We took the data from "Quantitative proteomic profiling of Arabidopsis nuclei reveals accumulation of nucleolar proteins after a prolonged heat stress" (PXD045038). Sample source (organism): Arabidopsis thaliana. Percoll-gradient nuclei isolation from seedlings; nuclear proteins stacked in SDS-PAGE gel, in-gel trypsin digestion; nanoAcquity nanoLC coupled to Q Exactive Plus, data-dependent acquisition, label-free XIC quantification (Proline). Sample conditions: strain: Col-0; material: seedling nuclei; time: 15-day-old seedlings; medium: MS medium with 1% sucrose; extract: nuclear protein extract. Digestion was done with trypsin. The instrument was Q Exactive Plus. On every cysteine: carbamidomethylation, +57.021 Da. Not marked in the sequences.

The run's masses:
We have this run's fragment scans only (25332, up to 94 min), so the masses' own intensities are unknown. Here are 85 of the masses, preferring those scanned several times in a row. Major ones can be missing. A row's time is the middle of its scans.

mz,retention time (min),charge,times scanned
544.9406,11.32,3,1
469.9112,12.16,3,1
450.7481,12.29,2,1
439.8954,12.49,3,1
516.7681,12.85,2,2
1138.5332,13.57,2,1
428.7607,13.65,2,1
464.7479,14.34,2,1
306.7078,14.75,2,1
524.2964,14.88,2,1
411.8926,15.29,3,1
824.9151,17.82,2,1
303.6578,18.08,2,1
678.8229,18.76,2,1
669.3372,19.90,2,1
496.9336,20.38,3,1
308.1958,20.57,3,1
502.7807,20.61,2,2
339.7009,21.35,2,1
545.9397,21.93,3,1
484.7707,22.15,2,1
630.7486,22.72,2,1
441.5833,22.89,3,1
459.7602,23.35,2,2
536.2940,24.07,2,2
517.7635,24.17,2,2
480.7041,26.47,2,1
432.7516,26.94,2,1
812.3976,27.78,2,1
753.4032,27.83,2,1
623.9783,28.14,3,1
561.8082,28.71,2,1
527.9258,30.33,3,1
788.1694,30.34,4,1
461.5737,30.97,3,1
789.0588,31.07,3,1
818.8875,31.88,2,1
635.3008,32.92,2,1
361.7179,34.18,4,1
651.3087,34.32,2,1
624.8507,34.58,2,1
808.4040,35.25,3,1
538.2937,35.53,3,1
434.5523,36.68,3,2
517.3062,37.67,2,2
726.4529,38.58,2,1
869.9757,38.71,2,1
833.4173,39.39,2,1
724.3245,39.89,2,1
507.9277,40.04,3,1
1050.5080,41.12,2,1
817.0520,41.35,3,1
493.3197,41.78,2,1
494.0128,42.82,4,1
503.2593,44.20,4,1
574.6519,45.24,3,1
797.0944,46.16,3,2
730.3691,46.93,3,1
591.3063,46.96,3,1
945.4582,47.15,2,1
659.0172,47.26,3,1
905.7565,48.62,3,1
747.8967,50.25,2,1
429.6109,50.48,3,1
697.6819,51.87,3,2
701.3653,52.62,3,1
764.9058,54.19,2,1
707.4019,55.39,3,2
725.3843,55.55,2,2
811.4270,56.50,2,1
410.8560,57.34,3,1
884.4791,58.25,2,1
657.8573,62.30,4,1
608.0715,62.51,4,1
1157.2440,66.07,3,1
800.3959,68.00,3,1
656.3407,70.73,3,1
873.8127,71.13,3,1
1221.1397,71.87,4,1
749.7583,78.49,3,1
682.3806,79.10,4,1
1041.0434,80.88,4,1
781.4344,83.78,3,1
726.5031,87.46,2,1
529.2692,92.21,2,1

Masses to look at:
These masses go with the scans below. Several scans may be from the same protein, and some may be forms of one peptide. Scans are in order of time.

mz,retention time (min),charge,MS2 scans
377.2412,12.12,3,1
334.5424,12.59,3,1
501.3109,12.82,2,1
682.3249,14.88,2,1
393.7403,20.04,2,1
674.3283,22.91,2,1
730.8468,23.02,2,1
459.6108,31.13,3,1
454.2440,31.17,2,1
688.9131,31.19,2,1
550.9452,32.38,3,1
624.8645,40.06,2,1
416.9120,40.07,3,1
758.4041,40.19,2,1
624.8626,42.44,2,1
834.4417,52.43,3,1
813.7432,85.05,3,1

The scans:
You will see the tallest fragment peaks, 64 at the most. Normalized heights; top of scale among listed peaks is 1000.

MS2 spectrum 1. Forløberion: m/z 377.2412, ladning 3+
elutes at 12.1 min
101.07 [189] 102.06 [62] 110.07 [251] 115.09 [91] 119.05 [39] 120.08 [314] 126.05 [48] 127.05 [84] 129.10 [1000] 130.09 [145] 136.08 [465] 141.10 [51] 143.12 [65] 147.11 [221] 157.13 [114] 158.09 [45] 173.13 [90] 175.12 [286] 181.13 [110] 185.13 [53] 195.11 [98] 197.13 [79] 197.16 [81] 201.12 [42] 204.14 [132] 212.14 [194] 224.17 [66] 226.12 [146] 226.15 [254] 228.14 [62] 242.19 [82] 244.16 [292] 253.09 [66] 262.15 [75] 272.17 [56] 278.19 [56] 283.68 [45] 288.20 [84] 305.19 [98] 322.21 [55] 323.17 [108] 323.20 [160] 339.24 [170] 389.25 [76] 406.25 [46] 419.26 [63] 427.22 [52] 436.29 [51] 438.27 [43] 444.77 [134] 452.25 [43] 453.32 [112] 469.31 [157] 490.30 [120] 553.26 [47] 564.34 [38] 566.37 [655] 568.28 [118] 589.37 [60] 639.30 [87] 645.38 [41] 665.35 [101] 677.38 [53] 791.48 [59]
Proposed peptide: KLPPQPPKPK
Probability: 99%
Other contenders: none
Protein: 17.4 kDa class III heat shock protein (HSP17.4B, Q9SYG1)
What each peak is: immonium Q (101.07), y1-H2O (129.10), y1-NH3 (130.09), y1 (147.11), b2-H2O (224.17), y2-H2O (226.15), b2 (242.19), y2 (244.16), y5++ (283.68), b3-NH3 (322.21), internal PPQ (323.17), internal PPK (323.20), b3 (339.24), b4-NH3 (419.26), b4 (436.29), y8++ (444.77), y4 (469.31), b5 (564.34), y5 (566.37), y7 (791.48)

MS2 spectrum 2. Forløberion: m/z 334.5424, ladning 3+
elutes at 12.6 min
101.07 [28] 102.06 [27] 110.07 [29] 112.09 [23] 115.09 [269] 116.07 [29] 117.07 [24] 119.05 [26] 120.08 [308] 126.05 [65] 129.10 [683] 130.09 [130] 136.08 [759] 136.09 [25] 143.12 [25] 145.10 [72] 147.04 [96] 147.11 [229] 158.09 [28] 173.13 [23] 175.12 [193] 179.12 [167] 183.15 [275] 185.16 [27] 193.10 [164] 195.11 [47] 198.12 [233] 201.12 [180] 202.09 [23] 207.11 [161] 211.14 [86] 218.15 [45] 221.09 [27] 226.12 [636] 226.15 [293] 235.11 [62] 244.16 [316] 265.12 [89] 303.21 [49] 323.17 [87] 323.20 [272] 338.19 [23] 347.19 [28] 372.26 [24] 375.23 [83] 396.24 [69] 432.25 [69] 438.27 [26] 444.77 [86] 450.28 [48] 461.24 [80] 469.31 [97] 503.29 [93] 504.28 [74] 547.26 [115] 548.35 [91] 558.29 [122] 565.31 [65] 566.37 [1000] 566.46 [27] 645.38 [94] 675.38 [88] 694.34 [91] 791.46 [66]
Compared with scan 1, the neutral mass is about 128.10 Da lighter. Shared peaks include scan 1's y1, y2, y4, y5 and y8++. Shifted by that mass: scan 1's b3 to 211.14 (b2 here).
Proposed peptide: LPPQPPKPK
Probability: 99%
Other contenders: none
Protein: 17.4 kDa class III heat shock protein (HSP17.4B, Q9SYG1)
What each peak is: immonium Q (101.07), y1-H2O (129.10), y1-NH3 (130.09), y1 (147.11), a2 (183.15), b2 (211.14), y2-H2O (226.15), y2 (244.16), internal PPQ (323.17), internal PPK (323.20), y3 (372.26), y7++ (396.24), y8++ (444.77), y4 (469.31), y5 (566.37)

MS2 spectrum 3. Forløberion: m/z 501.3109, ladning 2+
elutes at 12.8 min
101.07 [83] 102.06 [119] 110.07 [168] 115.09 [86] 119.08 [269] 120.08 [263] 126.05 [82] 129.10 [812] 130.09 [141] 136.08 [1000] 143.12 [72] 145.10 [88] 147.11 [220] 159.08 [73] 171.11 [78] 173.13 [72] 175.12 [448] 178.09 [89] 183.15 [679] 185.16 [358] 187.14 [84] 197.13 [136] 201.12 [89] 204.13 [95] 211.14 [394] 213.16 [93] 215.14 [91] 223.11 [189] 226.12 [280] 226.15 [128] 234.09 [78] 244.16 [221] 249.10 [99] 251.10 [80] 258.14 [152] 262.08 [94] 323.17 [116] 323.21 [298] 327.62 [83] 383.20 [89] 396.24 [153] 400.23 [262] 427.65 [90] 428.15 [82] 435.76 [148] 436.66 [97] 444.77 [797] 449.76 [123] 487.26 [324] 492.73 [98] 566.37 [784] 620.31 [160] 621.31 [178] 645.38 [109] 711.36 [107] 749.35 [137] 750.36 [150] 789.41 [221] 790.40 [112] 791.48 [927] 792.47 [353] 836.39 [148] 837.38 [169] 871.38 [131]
The same neutral mass as scan 2, at another charge and at about the same time. The peaks in common include that scan's b2, y1, y2, y5, y7++ and y8++.
Proposed peptide: LPPQPPKPK
Probability: 95%
Other contenders: none
Protein: 17.4 kDa class III heat shock protein (HSP17.4B, Q9SYG1)
What each peak is: immonium Q (101.07), y1-H2O (129.10), y1-NH3 (130.09), y1 (147.11), a2 (183.15), b2 (211.14), y2 (244.16), internal PPQ (323.17), y7++ (396.24), y8++ (444.77), y5 (566.37), internal PPQPPK (645.38), y7 (791.48)

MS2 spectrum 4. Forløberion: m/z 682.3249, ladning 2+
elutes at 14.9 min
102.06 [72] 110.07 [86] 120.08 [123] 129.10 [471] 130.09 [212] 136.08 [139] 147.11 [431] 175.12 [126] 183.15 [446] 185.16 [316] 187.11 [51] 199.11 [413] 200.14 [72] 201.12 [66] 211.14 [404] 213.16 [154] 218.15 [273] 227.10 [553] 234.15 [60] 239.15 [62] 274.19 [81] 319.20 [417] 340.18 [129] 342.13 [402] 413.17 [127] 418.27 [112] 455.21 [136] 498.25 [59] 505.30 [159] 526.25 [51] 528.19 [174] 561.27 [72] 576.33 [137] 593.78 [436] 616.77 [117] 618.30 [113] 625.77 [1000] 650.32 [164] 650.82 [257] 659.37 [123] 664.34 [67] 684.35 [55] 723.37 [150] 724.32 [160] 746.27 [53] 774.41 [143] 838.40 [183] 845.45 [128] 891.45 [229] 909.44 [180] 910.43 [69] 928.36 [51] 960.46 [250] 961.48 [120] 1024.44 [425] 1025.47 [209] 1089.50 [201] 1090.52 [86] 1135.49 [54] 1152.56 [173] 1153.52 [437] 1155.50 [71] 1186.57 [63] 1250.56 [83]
Proposed peptide: LPEDADM[Oxidation]ASVTAK
Probability: 99%
Other contenders: none
Protein: 17.4 kDa class III heat shock protein (HSP17.4B, Q9SYG1)
What each peak is: immonium E (102.06), y1-H2O (129.10), y1-NH3 (130.09), y1 (147.11), a2 (183.15), internal SV (187.11), internal PE-CO (199.11), y2-H2O (200.14), y2-NH3 (201.12), b2 (211.14), y2 (218.15), internal PE (227.10), y3 (319.20), b3 (340.18), internal PED (342.13), y4 (418.27), b4 (455.21), y5 (505.30), b5 (526.25), internal PEDAD (528.19), y6 (576.33), y12-CH4SO++ (593.78), y12-H2O++ (616.77), y12++ (625.77), precursor-CH4SO++ (650.32), precursor-CH4SO++ iso1 (650.82), y7-CH4SO (659.37), y7 (723.37), y8 (838.40), y9 (909.44), b9-H2O (928.36), y10-CH4SO (960.46), y10 (1024.44), y11-CH4SO (1089.50), y11-H2O (1135.49), y11 (1153.52), y12 (1250.56)

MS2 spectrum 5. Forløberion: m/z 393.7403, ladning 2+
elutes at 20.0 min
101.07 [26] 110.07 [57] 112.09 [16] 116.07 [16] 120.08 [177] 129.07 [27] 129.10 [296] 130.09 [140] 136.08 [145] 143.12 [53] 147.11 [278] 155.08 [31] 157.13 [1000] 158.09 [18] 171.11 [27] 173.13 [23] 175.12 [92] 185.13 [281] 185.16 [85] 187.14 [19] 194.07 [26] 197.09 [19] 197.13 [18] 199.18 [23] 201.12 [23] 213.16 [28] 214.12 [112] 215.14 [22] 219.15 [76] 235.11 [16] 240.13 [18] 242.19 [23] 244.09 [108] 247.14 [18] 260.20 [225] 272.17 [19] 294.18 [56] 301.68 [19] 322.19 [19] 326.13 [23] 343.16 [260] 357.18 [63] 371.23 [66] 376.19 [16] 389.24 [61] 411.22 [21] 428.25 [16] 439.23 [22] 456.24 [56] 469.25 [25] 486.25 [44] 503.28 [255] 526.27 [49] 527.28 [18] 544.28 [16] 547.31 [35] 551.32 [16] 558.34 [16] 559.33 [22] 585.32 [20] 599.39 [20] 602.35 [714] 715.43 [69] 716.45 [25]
Proposed peptide: ALVNELK
Probability: 99%
Other contenders: none
Protein: Chaperonin 60 subunit beta 2, chloroplastic (CPN60B2, Q9LJE4)
What each peak is: y1-H2O (129.10), y1-NH3 (130.09), y1 (147.11), a2 (157.13), b2 (185.13), internal LV-CO (185.16), internal LV (213.16), internal VN (214.12), y2-H2O (242.19), internal NE (244.09), y2 (260.20), y5++ (301.68), internal VNE (343.16), internal NEL (357.18), y3-H2O (371.23), y3 (389.24), internal LVNE (456.24), y4-NH3 (486.25), y4 (503.28), b5 (527.28), y5-NH3 (585.32), y5 (602.35), y6 (715.43)

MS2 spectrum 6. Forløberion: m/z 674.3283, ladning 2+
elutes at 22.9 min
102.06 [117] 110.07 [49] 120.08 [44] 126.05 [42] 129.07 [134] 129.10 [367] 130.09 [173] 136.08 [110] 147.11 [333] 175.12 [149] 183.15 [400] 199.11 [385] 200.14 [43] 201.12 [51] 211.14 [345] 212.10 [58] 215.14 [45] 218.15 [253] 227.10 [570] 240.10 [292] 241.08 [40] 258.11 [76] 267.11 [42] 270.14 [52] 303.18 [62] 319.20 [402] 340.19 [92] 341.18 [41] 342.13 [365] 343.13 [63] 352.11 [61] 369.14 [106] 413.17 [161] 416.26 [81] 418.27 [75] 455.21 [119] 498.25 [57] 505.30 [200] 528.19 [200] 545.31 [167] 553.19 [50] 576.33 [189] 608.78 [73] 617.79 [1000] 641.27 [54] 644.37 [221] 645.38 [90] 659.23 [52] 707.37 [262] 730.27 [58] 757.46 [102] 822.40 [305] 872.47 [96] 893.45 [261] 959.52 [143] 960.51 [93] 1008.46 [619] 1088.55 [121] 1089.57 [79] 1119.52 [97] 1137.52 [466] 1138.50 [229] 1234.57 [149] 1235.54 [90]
Compared with scan 4, this peptide measures about 15.99 Da lighter. Recurring here: that scan's b3, b4, y1, y2, y3, y4, y5 and y6. Shifted by that mass: that scan's y7 to 707.37, y8 to 822.40, y9 to 893.45, y10 to 1008.46, y11 to 1137.52.
Proposed peptide: LPEDADMASVTAK
Probability: 99%
Other contenders: none
Protein: 17.4 kDa class III heat shock protein (HSP17.4B, Q9SYG1)
What each peak is: immonium E (102.06), y1-H2O (129.10), y1-NH3 (130.09), y1 (147.11), a2 (183.15), internal PE-CO (199.11), y2-H2O (200.14), y2-NH3 (201.12), b2 (211.14), y2 (218.15), internal PE (227.10), y3 (319.20), b3 (340.19), internal PED (342.13), y4 (418.27), b4 (455.21), y5 (505.30), internal PEDAD (528.19), y6 (576.33), y12-H2O++ (608.78), y12++ (617.79), b6 (641.27), internal PEDADM (659.23), y7 (707.37), y8 (822.40), y9 (893.45), y10 (1008.46), y11-H2O (1119.52), y11 (1137.52), y12 (1234.57)

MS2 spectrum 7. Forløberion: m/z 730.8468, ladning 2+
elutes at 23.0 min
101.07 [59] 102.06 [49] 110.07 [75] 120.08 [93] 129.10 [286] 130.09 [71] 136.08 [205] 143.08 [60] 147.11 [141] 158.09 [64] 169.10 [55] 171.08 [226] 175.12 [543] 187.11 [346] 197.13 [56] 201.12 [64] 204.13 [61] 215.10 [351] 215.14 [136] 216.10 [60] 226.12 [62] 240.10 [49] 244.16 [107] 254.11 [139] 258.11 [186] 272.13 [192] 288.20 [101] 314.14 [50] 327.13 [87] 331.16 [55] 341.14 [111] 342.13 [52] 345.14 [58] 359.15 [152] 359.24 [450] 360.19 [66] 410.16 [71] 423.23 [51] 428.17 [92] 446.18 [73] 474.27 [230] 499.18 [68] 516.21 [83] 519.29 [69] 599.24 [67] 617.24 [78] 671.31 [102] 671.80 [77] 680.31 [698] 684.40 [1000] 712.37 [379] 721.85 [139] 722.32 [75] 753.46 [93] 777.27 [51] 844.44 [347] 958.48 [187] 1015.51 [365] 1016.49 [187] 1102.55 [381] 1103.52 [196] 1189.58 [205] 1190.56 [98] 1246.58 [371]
Proposed peptide: TP[Oxidation]GSSGNCPIDALR
Probability: 90%
Other contenders: none
Protein: Lipid transfer protein EARLI 1 (EARLI1, Q39176) (or a close relative)
What each peak is: internal P[Oxidation]G-CO (143.08), y1-NH3 (158.09), internal P[Oxidation]G (171.08), y1 (175.12), a2 (187.11), b2 (215.10), internal P[Oxidation]GS-H2O (240.10), b3-H2O (254.11), internal P[Oxidation]GS (258.11), b3 (272.13), y2 (288.20), a4 (331.16), b4-H2O (341.14), internal P[Oxidation]GSS (345.14), b4 (359.15), y3 (359.24), b5-H2O (428.17), b5 (446.18), y4 (474.27), internal P[Oxidation]GSSGN (516.21), b7-H2O (599.24), b7 (617.24), y13-H2O++ (671.31), y13-NH3++ (671.80), y13++ (680.31), y6 (684.40), precursor-H2O++ (721.85), precursor-NH3++ (722.32), b8 (777.27), y7 (844.44), y8 (958.48), y9 (1015.51), y10 (1102.55), y11 (1189.58), y12 (1246.58)

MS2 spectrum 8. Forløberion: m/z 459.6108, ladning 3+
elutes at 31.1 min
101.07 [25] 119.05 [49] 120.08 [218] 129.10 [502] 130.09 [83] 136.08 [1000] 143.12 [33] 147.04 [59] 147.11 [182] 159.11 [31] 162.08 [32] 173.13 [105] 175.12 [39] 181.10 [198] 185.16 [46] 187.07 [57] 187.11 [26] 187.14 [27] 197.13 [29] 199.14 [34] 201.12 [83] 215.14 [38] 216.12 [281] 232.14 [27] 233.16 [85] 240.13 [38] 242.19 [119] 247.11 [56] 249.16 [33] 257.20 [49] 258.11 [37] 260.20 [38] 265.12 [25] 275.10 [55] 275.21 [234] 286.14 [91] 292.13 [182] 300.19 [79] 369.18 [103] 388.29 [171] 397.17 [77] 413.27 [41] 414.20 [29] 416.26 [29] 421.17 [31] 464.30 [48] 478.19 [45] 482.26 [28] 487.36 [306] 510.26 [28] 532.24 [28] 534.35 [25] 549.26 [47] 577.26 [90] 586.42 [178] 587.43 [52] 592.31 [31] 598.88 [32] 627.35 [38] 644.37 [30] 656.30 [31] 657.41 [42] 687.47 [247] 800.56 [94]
Proposed peptide: YQEGVLTVVIKK
Probability: 99%
Other contenders: none
Protein: 17.4 kDa class III heat shock protein (HSP17.4B, Q9SYG1)
What each peak is: immonium Q (101.07), y1-H2O (129.10), y1-NH3 (130.09), immonium Y (136.08), y1 (147.11), internal TV-CO (173.13), internal EG (187.07), internal LT-CO (187.14), internal LT-H2O (197.13), internal VV (199.14), internal TV (201.12), internal LT (215.14), internal IK (242.19), y2-H2O (257.20), internal QE (258.11), b2-NH3 (275.10), y2 (275.21), internal EGV (286.14), b2 (292.13), y3 (388.29), internal QEGV (414.20), b3 (421.17), b4 (478.19), y4 (487.36), y10-H2O++ (534.35), a5 (549.26), b5 (577.26), y5 (586.42), y6 (687.47), y7 (800.56)

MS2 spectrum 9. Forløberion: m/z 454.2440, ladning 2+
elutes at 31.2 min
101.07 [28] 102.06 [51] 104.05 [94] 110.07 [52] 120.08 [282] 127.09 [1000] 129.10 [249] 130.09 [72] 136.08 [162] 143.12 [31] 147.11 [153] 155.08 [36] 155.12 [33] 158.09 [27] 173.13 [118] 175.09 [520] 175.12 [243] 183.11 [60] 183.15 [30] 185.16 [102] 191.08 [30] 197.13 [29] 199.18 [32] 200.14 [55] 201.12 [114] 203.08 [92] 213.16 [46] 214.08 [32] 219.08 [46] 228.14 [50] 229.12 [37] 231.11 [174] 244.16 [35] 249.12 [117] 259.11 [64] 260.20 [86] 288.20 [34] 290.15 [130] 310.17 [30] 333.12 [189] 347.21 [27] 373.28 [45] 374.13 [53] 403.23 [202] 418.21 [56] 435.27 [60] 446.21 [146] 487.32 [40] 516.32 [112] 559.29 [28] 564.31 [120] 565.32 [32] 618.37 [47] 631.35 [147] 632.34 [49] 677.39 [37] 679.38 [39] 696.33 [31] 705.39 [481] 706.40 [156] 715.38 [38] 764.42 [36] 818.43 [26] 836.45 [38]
Proposed peptide: AMSMNLLK
Probability: 99%
Other contenders: none
Protein: Glyoxylate/succinic semialdehyde reductase 1 (GLYR1, Q9LSV0)
What each peak is: immonium M (104.05), y1-H2O (129.10), y1-NH3 (130.09), y1 (147.11), a2 (175.09), b2 (203.08), y4++ (244.16), y2 (260.20), internal SMN (333.12), y3 (373.28), internal SMNL (446.21), y4 (487.32), y5 (618.37), y6 (705.39), y7-H2O (818.43), y7 (836.45)

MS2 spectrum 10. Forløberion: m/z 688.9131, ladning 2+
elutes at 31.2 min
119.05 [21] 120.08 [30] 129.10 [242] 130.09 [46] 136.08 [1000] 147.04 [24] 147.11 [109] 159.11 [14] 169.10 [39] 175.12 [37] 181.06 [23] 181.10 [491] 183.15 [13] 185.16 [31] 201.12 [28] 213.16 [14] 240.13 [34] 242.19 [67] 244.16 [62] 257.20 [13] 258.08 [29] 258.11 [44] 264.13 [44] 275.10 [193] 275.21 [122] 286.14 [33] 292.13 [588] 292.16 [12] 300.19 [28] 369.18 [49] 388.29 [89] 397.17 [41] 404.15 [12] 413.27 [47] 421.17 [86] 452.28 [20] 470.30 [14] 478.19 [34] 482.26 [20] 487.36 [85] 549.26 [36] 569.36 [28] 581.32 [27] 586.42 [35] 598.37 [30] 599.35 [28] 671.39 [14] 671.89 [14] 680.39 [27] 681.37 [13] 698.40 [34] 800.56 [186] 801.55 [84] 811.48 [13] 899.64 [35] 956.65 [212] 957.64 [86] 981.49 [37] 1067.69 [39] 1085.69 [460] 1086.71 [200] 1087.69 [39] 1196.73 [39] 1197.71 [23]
The same neutral mass as scan 8, in a different charge state and at about the same time. Recurring here: scan 8's b3, b4, y1, y2, y3, y4, y5 and y7.
Proposed peptide: YQEGVLTVVIKK
Probability: 99%
Other contenders: none
Protein: 17.4 kDa class III heat shock protein (HSP17.4B, Q9SYG1)
What each peak is: y1-H2O (129.10), y1-NH3 (130.09), immonium Y (136.08), y1 (147.11), internal VL-CO (185.16), internal TV (201.12), internal VL (213.16), internal IK (242.19), y2-H2O (257.20), internal QE (258.11), a2 (264.13), b2-NH3 (275.10), y2 (275.21), internal EGV (286.14), b2 (292.13), internal TVV (300.19), y3 (388.29), b3-NH3 (404.15), b3 (421.17), b4 (478.19), y4 (487.36), y5 (586.42), y11-H2O++ (598.37), precursor-NH3++ (680.39), y7 (800.56), y8 (899.64), y9 (956.65), y10-H2O (1067.69), y10 (1085.69), y11-NH3 (1196.73)

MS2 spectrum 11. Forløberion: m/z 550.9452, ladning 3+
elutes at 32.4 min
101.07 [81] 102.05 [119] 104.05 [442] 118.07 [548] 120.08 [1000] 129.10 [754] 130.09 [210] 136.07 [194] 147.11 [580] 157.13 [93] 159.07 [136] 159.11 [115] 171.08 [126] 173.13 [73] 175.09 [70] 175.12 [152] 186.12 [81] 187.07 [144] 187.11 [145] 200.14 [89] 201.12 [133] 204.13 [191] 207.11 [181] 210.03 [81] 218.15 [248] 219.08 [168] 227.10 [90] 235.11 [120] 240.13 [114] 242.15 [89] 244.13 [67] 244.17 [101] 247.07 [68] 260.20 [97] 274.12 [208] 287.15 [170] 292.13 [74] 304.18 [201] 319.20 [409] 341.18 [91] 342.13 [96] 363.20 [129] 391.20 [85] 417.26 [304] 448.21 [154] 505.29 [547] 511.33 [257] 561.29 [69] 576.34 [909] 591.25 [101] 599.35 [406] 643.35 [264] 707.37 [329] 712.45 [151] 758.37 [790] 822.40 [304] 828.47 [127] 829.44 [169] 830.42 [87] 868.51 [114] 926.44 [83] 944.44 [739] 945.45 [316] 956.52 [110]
Compared with scan 6, this peptide measures about 303.17 Da heavier. Shared peaks include that scan's y1, y2, y3, y5, y6, y7 and y8. Moved by the same mass: that scan's b3 to 643.35 (b5 here), b4 to 758.37 (b6 here), b6 to 944.44 (b8 here).
Proposed peptide: FRLPEDADMASVTAK
Probability: 99%
Other contenders: none
Protein: 17.4 kDa class III heat shock protein (HSP17.4B, Q9SYG1)
What each peak is: immonium E (102.05), immonium M (104.05), immonium F (120.08), y1-H2O (129.10), y1-NH3 (130.09), y1 (147.11), internal AS (159.07), internal SV-CO (159.11), internal DA (187.07), internal SV (187.11), y2-H2O (200.14), y2-NH3 (201.12), y2 (218.15), internal PE (227.10), b2-NH3 (287.15), b2 (304.18), y3 (319.20), internal PED (342.13), b3 (417.26), y5 (505.29), y6 (576.34), b5 (643.35), y7 (707.37), b6 (758.37), y8 (822.40), b7 (829.44), b8-H2O (926.44), b8 (944.44)

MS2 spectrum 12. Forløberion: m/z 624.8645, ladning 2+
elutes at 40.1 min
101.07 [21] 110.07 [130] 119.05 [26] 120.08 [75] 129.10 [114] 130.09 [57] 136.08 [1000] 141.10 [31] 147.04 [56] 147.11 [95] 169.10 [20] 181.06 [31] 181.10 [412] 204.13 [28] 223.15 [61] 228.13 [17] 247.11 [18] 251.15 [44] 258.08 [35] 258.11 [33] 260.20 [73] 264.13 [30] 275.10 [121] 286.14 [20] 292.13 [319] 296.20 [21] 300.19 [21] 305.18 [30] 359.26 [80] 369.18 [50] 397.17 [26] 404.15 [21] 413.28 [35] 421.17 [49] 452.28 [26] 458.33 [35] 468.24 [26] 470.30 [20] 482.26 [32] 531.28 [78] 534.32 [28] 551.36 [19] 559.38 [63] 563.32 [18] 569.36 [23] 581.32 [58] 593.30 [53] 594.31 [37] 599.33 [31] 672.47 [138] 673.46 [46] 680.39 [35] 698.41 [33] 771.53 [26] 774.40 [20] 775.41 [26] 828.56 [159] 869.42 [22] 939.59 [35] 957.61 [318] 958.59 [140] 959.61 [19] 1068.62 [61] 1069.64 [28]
Compared with scan 8, the neutral mass is about 128.10 Da lighter. The peaks in common include scan 8's b2, b3 and y1. Shifted by that mass: scan 8's y3 to 260.20 (y2 here), y4 to 359.26 (y3 here), y5 to 458.33 (y4 here), y6 to 559.38 (y5 here), y7 to 672.47 (y6 here).
Proposed peptide: YQEGVLTVVIK
Probability: 99%
Other contenders: none
Protein: 17.4 kDa class III heat shock protein (HSP17.4B, Q9SYG1)
What each peak is: immonium Q (101.07), y1-H2O (129.10), y1-NH3 (130.09), immonium Y (136.08), y1 (147.11), internal QE (258.11), y2 (260.20), a2 (264.13), b2-NH3 (275.10), internal EGV (286.14), b2 (292.13), y3 (359.26), b3-NH3 (404.15), b3 (421.17), y4 (458.33), y9-H2O++ (470.30), y10-H2O++ (534.32), y5 (559.38), y6 (672.47), y7 (771.53), y8 (828.56), y9-H2O (939.59), y9 (957.61), y10-NH3 (1068.62)

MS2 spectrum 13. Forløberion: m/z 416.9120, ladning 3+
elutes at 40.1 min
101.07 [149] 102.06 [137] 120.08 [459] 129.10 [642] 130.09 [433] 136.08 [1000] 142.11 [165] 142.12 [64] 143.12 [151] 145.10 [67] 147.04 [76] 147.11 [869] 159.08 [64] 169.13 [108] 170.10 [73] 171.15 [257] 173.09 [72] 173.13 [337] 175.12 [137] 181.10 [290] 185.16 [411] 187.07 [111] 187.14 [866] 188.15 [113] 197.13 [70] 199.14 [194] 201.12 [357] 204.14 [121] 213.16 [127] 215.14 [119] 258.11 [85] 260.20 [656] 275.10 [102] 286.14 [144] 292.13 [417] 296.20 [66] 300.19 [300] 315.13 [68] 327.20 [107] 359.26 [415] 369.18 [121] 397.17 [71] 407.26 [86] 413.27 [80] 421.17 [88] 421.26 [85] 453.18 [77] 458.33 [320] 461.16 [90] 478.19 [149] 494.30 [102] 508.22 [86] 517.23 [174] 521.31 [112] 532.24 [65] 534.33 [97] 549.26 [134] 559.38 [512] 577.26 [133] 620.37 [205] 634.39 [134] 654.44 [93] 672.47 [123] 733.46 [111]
Same neutral mass as scan 12, in a different charge state and at about the same time. Recurring here: scan 12's b2, b3, y1, y2, y3, y4, y5 and y6.
Proposed peptide: YQEGVLTVVIK
Probability: 99%
Other contenders: none
Protein: 17.4 kDa class III heat shock protein (HSP17.4B, Q9SYG1)
What each peak is: immonium Q (101.07), immonium E (102.06), y1-H2O (129.10), y1-NH3 (130.09), immonium Y (136.08), y1 (147.11), internal EG-CO (159.08), internal VV-CO (171.15), internal TV-CO (173.13), internal VL-CO (185.16), internal EG (187.07), internal LT-CO (187.14), internal LT-H2O (197.13), internal VV (199.14), internal TV (201.12), internal VL (213.16), internal LT (215.14), internal QE (258.11), y2 (260.20), b2-NH3 (275.10), internal EGV (286.14), b2 (292.13), internal TVV (300.19), internal QEG (315.13), y3 (359.26), b3 (421.17), y4 (458.33), b4-NH3 (461.16), b4 (478.19), y10-H2O++ (534.33), a5 (549.26), y5 (559.38), b5 (577.26), y6-H2O (654.44), y6 (672.47)

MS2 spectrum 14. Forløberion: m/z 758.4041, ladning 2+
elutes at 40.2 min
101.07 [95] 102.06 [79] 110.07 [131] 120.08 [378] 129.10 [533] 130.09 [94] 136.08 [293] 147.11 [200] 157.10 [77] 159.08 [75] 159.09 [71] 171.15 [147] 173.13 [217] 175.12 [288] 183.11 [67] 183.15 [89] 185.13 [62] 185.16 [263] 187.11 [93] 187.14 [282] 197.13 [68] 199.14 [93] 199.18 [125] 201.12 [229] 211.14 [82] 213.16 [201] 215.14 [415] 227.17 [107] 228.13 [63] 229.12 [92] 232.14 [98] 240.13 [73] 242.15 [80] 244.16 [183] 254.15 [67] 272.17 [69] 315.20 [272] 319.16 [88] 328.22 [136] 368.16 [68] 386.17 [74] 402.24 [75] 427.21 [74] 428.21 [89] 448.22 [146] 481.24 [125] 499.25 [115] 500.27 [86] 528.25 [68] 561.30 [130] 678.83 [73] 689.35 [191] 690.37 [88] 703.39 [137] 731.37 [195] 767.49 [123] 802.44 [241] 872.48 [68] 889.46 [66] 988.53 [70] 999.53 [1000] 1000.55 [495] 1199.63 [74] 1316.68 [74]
Proposed peptide: ASGTSLPAQGLMGLGR
Probability: 90%
Other contenders: none
Protein: Peptidase A1 domain-containing protein (At3g54400, A0A384KZH7)
What each peak is: immonium Q (101.07), b2 (159.08), y1 (175.12), y2 (232.14), b5-H2O (386.17), y4 (402.24), b6-H2O (499.25), y10++ (500.27), y7 (703.39), y10 (999.53)

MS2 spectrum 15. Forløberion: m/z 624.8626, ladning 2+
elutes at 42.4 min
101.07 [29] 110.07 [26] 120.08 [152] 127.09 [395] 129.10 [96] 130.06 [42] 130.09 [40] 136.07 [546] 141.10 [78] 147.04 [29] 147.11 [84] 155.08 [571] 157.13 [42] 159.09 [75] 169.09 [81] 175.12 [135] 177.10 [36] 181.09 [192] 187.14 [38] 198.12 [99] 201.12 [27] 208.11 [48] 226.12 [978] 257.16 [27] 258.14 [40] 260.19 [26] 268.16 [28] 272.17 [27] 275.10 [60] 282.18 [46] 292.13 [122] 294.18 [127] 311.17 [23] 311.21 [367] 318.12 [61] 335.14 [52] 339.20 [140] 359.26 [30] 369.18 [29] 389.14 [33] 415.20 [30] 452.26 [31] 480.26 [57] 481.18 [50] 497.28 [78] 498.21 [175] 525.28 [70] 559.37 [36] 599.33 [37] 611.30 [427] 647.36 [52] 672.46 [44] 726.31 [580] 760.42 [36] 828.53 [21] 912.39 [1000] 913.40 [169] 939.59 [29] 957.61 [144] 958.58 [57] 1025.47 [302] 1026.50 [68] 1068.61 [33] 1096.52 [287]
The same neutral mass as scan 13, in a different charge state, but 2 min later. Shared peaks include that scan's b2, y1, y2, y3, y5 and y6.
Proposed peptide: YQEGVLTVVIK
Probability: 90%
Other contenders: none
Protein: 17.4 kDa class III heat shock protein (HSP17.4B, Q9SYG1)
What each peak is: immonium Q (101.07), y1-H2O (129.10), y1-NH3 (130.09), immonium Y (136.07), y1 (147.11), y2 (260.19), b2-NH3 (275.10), b2 (292.13), y3 (359.26), y5 (559.37), y6 (672.46), y8 (828.53), y9-H2O (939.59), y9 (957.61), y10-NH3 (1068.61)
Further peaks fit a co-eluting peptide: GPALWDIYCR [z=2] - b2 (155.08), y1 (175.12), b3 (226.12), b4 (339.20), y3 (498.21), b5 (525.28), y4 (611.30), y5 (726.31), y8 (1096.52)

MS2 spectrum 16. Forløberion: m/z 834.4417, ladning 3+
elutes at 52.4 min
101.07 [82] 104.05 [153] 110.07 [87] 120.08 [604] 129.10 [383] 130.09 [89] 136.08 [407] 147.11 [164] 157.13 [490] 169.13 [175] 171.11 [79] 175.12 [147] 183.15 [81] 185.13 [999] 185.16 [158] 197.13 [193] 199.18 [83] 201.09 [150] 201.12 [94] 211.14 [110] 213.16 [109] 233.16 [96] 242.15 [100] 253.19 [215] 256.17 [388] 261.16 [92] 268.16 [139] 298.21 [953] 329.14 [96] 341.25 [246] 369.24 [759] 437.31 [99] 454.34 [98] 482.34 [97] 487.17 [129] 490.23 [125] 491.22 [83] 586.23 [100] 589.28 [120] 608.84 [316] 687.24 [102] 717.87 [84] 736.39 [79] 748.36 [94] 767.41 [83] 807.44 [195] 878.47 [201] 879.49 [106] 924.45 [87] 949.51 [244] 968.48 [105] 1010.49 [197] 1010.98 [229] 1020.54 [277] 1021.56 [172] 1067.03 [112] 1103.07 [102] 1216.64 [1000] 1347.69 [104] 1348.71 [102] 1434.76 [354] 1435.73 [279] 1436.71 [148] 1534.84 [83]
Proposed peptide: LALALGDENAVSMPVAAAANEAFKK
Probability: 99%
Other contenders: none
Protein: Glyoxylate/succinic semialdehyde reductase 1 (GLYR1, Q9LSV0)
What each peak is: immonium M (104.05), immonium F (120.08), y1-H2O (129.10), y1-NH3 (130.09), y1 (147.11), a2 (157.13), internal PV-CO (169.13), internal LG (171.11), b2 (185.13), internal PV (197.13), internal EA (201.09), internal ALG (242.15), internal ALA (256.17), internal PVA (268.16), b3 (298.21), a4 (341.25), b4 (369.24), a5 (454.34), b5 (482.34), y12++ (608.84), y14++ (717.87), y6 (736.39), y15++ (767.41), y7 (807.44), y8 (878.47), y18++ (924.45), y9 (949.51), b10 (968.48), y20++ (1010.49), y10 (1020.54), y21++ (1067.03), y12 (1216.64), y13 (1347.69), y14 (1434.76)

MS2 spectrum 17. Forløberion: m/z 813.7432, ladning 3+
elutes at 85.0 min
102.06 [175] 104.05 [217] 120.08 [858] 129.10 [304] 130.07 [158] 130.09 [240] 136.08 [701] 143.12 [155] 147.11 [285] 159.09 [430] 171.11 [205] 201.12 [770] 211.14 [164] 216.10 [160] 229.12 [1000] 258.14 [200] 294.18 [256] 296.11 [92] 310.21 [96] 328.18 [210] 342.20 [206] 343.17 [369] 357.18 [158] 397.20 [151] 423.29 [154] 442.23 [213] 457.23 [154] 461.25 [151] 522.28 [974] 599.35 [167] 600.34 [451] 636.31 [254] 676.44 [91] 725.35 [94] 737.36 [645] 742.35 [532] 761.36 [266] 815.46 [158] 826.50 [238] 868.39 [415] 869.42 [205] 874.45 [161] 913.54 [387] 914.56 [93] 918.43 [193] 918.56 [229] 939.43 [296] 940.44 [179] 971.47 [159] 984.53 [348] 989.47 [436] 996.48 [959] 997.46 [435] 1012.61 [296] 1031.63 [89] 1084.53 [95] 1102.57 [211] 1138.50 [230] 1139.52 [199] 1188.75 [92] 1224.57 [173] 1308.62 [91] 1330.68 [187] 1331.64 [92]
Proposed peptide: SGLSSDTLLDILDLGAMTNPMFK
Probability: 99%
Other contenders: none
Protein: Glyoxylate/succinic semialdehyde reductase 1 (GLYR1, Q9LSV0)
What each peak is: immonium M (104.05), immonium F (120.08), y1-H2O (129.10), y1-NH3 (130.09), y1 (147.11), b3 (258.14), y2 (294.18), internal LLD (342.20), internal DLGA (357.18), y4 (522.28), y5 (636.31), y6 (737.36), b8 (761.36), b9 (874.45), y8 (939.43), b10-H2O (971.47), b10 (989.47), y9 (996.48), b11-H2O (1084.53), b11 (1102.57), y11 (1224.57), b13 (1330.68)

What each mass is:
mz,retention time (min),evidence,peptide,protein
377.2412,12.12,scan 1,KLPPQPPKPK,HSP17.4B
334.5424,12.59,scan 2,LPPQPPKPK,HSP17.4B
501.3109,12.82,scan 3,LPPQPPKPK,HSP17.4B
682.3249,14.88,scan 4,LPEDADM[Oxidation]ASVTAK,HSP17.4B
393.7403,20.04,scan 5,ALVNELK,CPN60B2
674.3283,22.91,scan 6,LPEDADMASVTAK,HSP17.4B
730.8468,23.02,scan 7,TP[Oxidation]GSSGNCPIDALR,EARLI1 (or a close relative)
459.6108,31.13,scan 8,YQEGVLTVVIKK,HSP17.4B
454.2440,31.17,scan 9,AMSMNLLK,GLYR1
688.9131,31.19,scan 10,YQEGVLTVVIKK,HSP17.4B
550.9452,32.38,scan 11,FRLPEDADMASVTAK,HSP17.4B
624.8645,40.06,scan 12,YQEGVLTVVIK,HSP17.4B
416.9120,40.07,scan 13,YQEGVLTVVIK,HSP17.4B
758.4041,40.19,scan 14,ASGTSLPAQGLMGLGR,Peptidase A1 domain-containing protein (A0A384KZH7)
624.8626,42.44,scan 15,YQEGVLTVVIK,HSP17.4B
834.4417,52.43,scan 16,LALALGDENAVSMPVAAAANEAFKK,GLYR1
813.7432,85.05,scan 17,SGLSSDTLLDILDLGAMTNPMFK,GLYR1

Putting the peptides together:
- Scans 1, 2, 3, 4, 6, 8, 10, 11, 12, 13 and 15: 6 peptides of 17.4 kDa class III heat shock protein (HSP17.4B, Q9SYG1). These scans cover residues 113-148 of its 155 residues.
- Scans 9, 16 and 17: 3 peptides of Glyoxylate/succinic semialdehyde reductase 1 (GLYR1, Q9LSV0). These scans cover residues 14-21, 194-216 and 242-266 of its 289 residues.